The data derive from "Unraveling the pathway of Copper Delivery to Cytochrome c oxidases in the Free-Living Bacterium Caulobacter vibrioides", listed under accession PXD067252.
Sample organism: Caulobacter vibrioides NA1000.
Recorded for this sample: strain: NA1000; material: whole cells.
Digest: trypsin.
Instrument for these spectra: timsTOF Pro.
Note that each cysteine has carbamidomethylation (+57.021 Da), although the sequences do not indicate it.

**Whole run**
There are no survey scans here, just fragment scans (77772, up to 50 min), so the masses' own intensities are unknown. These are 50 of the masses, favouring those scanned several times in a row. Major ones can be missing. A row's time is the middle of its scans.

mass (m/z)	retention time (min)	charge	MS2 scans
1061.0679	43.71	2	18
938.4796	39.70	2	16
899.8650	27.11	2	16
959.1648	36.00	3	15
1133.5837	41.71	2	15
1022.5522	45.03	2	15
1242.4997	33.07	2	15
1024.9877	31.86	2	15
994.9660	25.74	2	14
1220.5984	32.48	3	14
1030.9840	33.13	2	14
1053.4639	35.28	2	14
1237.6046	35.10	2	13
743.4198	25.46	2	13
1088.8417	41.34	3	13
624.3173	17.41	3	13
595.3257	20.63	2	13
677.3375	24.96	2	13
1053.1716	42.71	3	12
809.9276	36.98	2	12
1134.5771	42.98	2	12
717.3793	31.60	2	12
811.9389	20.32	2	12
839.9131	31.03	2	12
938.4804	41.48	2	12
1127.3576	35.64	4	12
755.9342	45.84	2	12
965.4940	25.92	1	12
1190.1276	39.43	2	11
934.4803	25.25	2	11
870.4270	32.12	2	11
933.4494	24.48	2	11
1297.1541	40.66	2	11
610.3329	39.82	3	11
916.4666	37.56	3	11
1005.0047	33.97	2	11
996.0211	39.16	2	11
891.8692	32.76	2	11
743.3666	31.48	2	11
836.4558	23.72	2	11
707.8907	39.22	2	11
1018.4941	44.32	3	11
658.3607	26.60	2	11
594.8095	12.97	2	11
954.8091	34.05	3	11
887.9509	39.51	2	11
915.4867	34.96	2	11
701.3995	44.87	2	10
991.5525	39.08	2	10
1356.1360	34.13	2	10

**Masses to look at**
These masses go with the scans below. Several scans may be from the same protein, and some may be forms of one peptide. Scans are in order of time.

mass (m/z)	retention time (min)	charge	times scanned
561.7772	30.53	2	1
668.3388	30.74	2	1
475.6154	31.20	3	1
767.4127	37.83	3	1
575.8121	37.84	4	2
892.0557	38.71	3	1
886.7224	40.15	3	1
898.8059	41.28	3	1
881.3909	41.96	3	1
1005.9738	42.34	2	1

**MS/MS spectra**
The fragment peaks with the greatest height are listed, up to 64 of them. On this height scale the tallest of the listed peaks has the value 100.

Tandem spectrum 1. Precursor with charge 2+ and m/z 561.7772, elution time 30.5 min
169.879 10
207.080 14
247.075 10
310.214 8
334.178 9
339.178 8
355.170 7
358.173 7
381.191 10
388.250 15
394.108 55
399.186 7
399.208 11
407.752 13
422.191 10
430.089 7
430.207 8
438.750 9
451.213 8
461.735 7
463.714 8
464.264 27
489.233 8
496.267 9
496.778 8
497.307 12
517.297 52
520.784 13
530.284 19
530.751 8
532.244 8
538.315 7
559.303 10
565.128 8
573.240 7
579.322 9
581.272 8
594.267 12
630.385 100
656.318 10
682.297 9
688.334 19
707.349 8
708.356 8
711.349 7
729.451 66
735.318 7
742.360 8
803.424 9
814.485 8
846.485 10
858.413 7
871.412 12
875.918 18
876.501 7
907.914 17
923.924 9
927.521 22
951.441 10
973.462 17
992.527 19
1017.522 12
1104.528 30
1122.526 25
Interpretation: MDM[Oxidation]VIEAGLK 98%
Protein: Histidinol-phosphatase (CCNA_02335, A0A0H3CA67)
Matched peaks: b2 (247.075), y4 (388.250), b3 (394.108), y8++ (438.750), y9-CH4SO++ (464.264), y9++ (496.267), y5 (517.297), y6 (630.385), y7 (729.451), b6 (735.318), y8 (876.501), y9-CH4SO (927.521)

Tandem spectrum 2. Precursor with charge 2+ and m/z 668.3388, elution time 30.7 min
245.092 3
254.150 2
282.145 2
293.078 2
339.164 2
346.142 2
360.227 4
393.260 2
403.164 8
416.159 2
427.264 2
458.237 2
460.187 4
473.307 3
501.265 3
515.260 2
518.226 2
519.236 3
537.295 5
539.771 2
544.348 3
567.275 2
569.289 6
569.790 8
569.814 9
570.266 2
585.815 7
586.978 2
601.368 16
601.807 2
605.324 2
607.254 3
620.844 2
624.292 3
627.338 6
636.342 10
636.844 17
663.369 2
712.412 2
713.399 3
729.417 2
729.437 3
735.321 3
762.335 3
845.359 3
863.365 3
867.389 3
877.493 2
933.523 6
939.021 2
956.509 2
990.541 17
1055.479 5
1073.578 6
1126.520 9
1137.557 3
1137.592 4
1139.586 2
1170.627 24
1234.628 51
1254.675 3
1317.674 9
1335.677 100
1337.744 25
Interpretation: TPM[Oxidation]GGFQGALGGVK 99%
Protein: Acetyl-CoA acetyltransferase (CCNA_00938, A0A0H3C4Z7)
Matched peaks: b3-CH4SO (282.145), b4-CH4SO (339.164), b3 (346.142), y4 (360.227), b4 (403.164), b5 (460.187), y5 (473.307), y12-CH4SO++ (537.295), y6 (544.348), y12++ (569.289), y12++ isotope (569.790), y7 (601.368), b6 (607.254), p-CH4SO++ (636.342), y8-NH3 (712.412), y8 (729.417), b7 (735.321), b9-H2O (845.359), b9 (863.365), y10 (933.523), y11 (990.541), y12-CH4SO (1073.578), y12 (1137.557), y13-CH4SO (1170.627), y13 (1234.628), p (1335.677)

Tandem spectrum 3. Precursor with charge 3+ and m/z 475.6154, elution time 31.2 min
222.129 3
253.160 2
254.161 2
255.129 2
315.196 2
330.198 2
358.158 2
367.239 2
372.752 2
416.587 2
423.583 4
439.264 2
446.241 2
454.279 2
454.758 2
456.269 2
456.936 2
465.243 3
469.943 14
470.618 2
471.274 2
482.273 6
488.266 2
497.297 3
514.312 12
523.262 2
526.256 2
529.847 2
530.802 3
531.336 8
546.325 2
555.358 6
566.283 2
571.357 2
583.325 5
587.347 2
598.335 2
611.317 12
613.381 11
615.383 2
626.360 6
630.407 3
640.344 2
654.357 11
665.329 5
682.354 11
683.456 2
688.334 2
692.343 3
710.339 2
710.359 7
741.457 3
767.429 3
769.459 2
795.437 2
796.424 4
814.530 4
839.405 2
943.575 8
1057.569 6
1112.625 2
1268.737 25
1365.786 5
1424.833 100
Interpretation: RPLDEALVSLRR 99%
Protein: Histidinol-phosphatase (CCNA_02335, A0A0H3CA67)
Matched peaks: b2 (254.161), y11+++ (423.583), a4 (454.279), b4-NH3 (465.243), p-NH3+++ (469.943), b4 (482.273), y4-NH3 (514.312), internal-PLDEA (526.256), y4 (531.336), a5 (583.325), b5 (611.317), y5-NH3 (613.381), y11-NH3++ (626.360), y5 (630.407), a6 (654.357), b6-NH3 (665.329), b6 (682.354), b7 (795.437), y7 (814.530), y8 (943.575), y11 (1268.737), p (1424.833)

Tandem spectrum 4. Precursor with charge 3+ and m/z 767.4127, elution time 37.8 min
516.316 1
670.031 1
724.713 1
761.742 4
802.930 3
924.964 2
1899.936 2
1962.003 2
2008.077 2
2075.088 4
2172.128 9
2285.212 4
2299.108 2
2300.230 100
Interpretation: KPILEDQDRNPLTYTDLIR 90%
Protein: Acyl-acyl carrier protein synthetase (CCNA_01807, A0A0H3C7G6)
Matched peaks: y4 (516.316), y18+++ (724.713), p-NH3+++ (761.742), y13++ (802.930), y15++ (924.964), y16 (1962.003), y17 (2075.088), y18 (2172.128), p (2300.230)

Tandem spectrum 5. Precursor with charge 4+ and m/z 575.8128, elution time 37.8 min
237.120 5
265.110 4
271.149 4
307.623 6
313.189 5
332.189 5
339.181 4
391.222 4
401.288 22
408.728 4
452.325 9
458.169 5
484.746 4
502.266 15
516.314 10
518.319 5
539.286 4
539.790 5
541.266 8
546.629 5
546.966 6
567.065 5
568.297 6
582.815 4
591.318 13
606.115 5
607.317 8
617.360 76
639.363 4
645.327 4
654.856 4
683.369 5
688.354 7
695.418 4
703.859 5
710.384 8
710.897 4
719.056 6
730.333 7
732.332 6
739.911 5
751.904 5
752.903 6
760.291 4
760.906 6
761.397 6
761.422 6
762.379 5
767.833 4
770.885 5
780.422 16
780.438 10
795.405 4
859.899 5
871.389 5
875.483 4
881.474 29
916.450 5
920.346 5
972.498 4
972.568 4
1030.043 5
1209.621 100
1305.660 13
Interpretation: KPILEDQDRNPLTYTDLIR 90%
Protein: Acyl-acyl carrier protein synthetase (CCNA_01807, A0A0H3C7G6)
Matched peaks: internal-RN (271.149), y3 (401.288), b4 (452.325), y4 (516.314), b9-H2O++ (539.286), b9-H2O++ isotope (539.790), internal-PILED (568.297), y5 (617.360), b11-NH3++ (645.327), b12++ (710.384), b13-H2O++ (751.904), b13++ (760.906), y6 (780.422), y7 (881.474), y15-NH3++ (916.450), y16-H2O++ (972.498), b10 (1209.621)

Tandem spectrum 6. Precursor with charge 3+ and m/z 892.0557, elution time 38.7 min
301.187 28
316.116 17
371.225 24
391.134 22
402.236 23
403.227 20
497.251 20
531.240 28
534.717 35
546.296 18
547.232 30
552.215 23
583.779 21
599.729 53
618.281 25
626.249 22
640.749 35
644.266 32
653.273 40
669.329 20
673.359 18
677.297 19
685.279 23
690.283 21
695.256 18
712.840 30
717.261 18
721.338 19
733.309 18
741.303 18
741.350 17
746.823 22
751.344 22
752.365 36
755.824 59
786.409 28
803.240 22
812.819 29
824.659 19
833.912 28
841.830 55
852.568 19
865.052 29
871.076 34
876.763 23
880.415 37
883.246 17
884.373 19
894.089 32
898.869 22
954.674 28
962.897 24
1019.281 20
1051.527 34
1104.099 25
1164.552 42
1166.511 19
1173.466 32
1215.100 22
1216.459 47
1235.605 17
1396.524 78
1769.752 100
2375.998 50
Interpretation: IGHDQM[Oxidation]WDSM[Oxidation]YLDGLEDAYTPGK 90%
Protein: Acetyl-CoA acetyltransferase (CCNA_00938, A0A0H3C4Z7)
Matched peaks: y3 (301.187), y4 (402.236), y9++ (497.251), b9-H2O++ (534.717), y13-NH3++ (712.840), y13++ (721.338), b13++ (812.819), y8 (880.415), b7 (884.373), b10-NH3 (1216.459), b11 (1396.524)

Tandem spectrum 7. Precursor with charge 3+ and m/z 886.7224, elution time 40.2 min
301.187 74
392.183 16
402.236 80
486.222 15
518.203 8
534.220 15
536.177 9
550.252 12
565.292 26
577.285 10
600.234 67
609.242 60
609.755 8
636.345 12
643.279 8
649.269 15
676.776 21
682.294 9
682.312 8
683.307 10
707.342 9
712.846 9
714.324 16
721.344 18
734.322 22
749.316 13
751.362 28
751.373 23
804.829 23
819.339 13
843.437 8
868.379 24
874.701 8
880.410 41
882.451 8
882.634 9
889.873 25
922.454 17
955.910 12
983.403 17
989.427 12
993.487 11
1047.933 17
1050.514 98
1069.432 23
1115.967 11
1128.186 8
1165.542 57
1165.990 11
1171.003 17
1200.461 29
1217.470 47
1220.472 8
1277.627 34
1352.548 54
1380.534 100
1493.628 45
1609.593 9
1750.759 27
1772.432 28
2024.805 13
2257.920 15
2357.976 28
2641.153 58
Relative to scan 6, the neutral mass is about 16.00 Da lighter. Recurring here: scan 6's y3, y4, y8 and y13++. Shifted by that mass, divided by the ion's charge: scan 6's b7 to 868.379, b11 to 1380.534, b13++ to 804.829.
Interpretation: IGHDQMWDSM[Oxidation]YLDGLEDAYTPGK 99%
Protein: Acetyl-CoA acetyltransferase (CCNA_00938, A0A0H3C4Z7)
Matched peaks: y3 (301.187), internal-YLD (392.183), y4 (402.236), internal-WDSM[Oxidation] (536.177), y5 (565.292), b10-H2O++ (600.234), b10++ (609.242), y6 (636.345), b6 (682.294), y13-NH3++ (712.846), y13++ (721.344), y7 (751.362), b13++ (804.829), b7 (868.379), y8 (880.410), b15++ (889.873), b8 (983.403), y9 (993.487), y10 (1050.514), y11 (1165.542), b10-NH3 (1200.461), b10 (1217.470), a11 (1352.548), b11 (1380.534), b12 (1493.628), b20 (2357.976)

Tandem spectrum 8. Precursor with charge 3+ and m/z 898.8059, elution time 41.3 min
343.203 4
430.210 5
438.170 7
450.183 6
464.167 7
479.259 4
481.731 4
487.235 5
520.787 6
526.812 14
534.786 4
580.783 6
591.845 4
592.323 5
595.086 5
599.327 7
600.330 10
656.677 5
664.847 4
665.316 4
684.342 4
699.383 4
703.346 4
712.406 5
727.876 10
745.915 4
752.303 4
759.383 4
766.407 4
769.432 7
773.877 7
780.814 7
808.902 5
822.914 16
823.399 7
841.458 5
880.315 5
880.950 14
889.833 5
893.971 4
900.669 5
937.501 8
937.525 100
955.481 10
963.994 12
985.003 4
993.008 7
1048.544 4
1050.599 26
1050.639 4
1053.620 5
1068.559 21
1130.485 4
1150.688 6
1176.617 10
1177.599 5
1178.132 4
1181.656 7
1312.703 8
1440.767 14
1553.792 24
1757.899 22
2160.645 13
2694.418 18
Interpretation: AGVAGDKVEQIIM[Oxidation]GCVLPAGLGQAPAR 90%
Protein: Acetyl-CoA acetyltransferase (CCNA_00938, A0A0H3C4Z7)
Matched peaks: y3 (343.203), internal-GCVL (430.210), b11++ (534.786), y6 (599.327), b13++ (664.847), b14-H2O++ (684.342), y7 (712.406), y8 (769.432), b16++ (822.914), y10 (937.525), b10 (955.481), b21++ (1048.544), y11 (1050.599), b11 (1068.559), b24++ (1176.617), b12 (1181.656), b17 (1757.899), p (2694.418)

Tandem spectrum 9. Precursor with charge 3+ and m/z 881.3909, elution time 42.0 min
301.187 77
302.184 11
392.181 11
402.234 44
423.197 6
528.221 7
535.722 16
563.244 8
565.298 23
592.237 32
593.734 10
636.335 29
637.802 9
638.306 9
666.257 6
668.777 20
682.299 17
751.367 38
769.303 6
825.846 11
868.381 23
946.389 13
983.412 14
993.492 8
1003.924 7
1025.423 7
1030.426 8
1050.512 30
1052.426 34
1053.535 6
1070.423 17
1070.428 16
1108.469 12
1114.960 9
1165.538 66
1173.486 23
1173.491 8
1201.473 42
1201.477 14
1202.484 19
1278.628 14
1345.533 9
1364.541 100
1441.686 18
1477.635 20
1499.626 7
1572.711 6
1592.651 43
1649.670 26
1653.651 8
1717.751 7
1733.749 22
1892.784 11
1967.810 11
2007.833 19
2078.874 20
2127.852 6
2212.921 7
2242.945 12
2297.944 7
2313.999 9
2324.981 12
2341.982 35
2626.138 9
Relative to scan 7, the neutral mass is about 15.99 Da lighter. Shared peaks include that scan's y3, y4, y5, y6, y7, y9, y10 and y11. Shifted by that mass: that scan's b10 to 1201.477, b11 to 1364.541, b12 to 1477.635, b20 to 2341.982.
Interpretation: IGHDQMWDSMYLDGLEDAYTPGK 99%
Protein: Acetyl-CoA acetyltransferase (CCNA_00938, A0A0H3C4Z7)
Matched peaks: y3 (301.187), internal-YLD (392.181), y4 (402.234), b4 (423.197), b9++ (535.722), y5 (565.298), b10-H2O++ (592.237), y6 (636.335), b6 (682.299), y7 (751.367), b7 (868.381), b8 (983.412), y9 (993.492), b17++ (1003.924), b18-H2O++ (1030.426), y10 (1050.512), b9-H2O (1052.426), b9 (1070.428), y11 (1165.538), a10 (1173.486), b10 (1201.477), b10 isotope (1202.484), y12 (1278.628), b11 (1364.541), y13 (1441.686), b12 (1477.635), y14 (1572.711), b13 (1592.651), b14 (1649.670), b20-NH3 (2324.981), b20 (2341.982)

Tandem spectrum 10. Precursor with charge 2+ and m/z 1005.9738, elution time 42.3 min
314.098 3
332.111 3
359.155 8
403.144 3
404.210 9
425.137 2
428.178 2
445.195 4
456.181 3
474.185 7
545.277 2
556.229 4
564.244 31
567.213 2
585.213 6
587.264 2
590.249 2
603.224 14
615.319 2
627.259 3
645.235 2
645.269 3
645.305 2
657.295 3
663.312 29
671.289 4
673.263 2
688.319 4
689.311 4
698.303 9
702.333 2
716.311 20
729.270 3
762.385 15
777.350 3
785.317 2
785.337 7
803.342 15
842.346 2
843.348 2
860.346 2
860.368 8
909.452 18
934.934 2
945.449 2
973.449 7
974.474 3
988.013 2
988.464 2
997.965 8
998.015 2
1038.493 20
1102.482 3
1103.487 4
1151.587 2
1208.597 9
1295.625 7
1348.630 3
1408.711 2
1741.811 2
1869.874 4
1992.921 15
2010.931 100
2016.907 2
Interpretation: AAESDELSGLEFVVCGAEK 99%
Protein: Acyl-acyl carrier protein synthetase (CCNA_01807, A0A0H3C7G6)
Matched peaks: internal-ESD-H2O (314.098), internal-ESD (332.111), b4 (359.155), internal-AESD (403.144), y4 (404.210), internal-SDEL (445.195), b5 (474.185), y5 (564.244), b6-H2O (585.213), b6 (603.224), y6-H2O (645.305), y6 (663.312), a7 (688.319), b7-H2O (698.303), b7 (716.311), y7 (762.385), b8-H2O (785.337), b8 (803.342), b9-H2O (842.346), b9 (860.368), y8 (909.452), y17++ (934.934), a10 (945.449), b10 (973.449), y9 (1038.493), b11 (1102.482), y10 (1151.587), y11 (1208.597), y12 (1295.625), b13 (1348.630), y13 (1408.711), p (2010.931)

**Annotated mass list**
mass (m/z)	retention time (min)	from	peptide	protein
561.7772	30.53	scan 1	MDM[Oxidation]VIEAGLK	Histidinol-phosphatase (A0A0H3CA67)
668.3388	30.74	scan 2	TPM[Oxidation]GGFQGALGGVK	Acetyl-CoA acetyltransferase (A0A0H3C4Z7)
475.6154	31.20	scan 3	RPLDEALVSLRR	Histidinol-phosphatase (A0A0H3CA67)
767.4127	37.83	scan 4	KPILEDQDRNPLTYTDLIR	Acyl-acyl carrier protein synthetase (A0A0H3C7G6)
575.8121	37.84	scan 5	KPILEDQDRNPLTYTDLIR	Acyl-acyl carrier protein synthetase (A0A0H3C7G6)
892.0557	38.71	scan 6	IGHDQM[Oxidation]WDSM[Oxidation]YLDGLEDAYTPGK	Acetyl-CoA acetyltransferase (A0A0H3C4Z7)
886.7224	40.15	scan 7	IGHDQMWDSM[Oxidation]YLDGLEDAYTPGK	Acetyl-CoA acetyltransferase (A0A0H3C4Z7)
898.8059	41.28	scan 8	AGVAGDKVEQIIM[Oxidation]GCVLPAGLGQAPAR	Acetyl-CoA acetyltransferase (A0A0H3C4Z7)
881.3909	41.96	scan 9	IGHDQMWDSMYLDGLEDAYTPGK	Acetyl-CoA acetyltransferase (A0A0H3C4Z7)
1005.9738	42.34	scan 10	AAESDELSGLEFVVCGAEK	Acyl-acyl carrier protein synthetase (A0A0H3C7G6)

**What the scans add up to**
- Scans 1 and 3: 2 peptides of Histidinol-phosphatase (CCNA_02335, A0A0H3CA67). These scans cover residues 215-224 and 264-275 of its 278 residues.
- Scans 2, 6, 7, 8 and 9: 3 peptides of Acetyl-CoA acetyltransferase (CCNA_00938, A0A0H3C4Z7). These scans cover residues 15-28, 44-70 and 137-159 of its 395 residues.
- Scans 4, 5 and 10: 2 peptides of Acyl-acyl carrier protein synthetase (CCNA_01807, A0A0H3C7G6). These scans cover residues 29-47 and 281-299 of its 517 residues.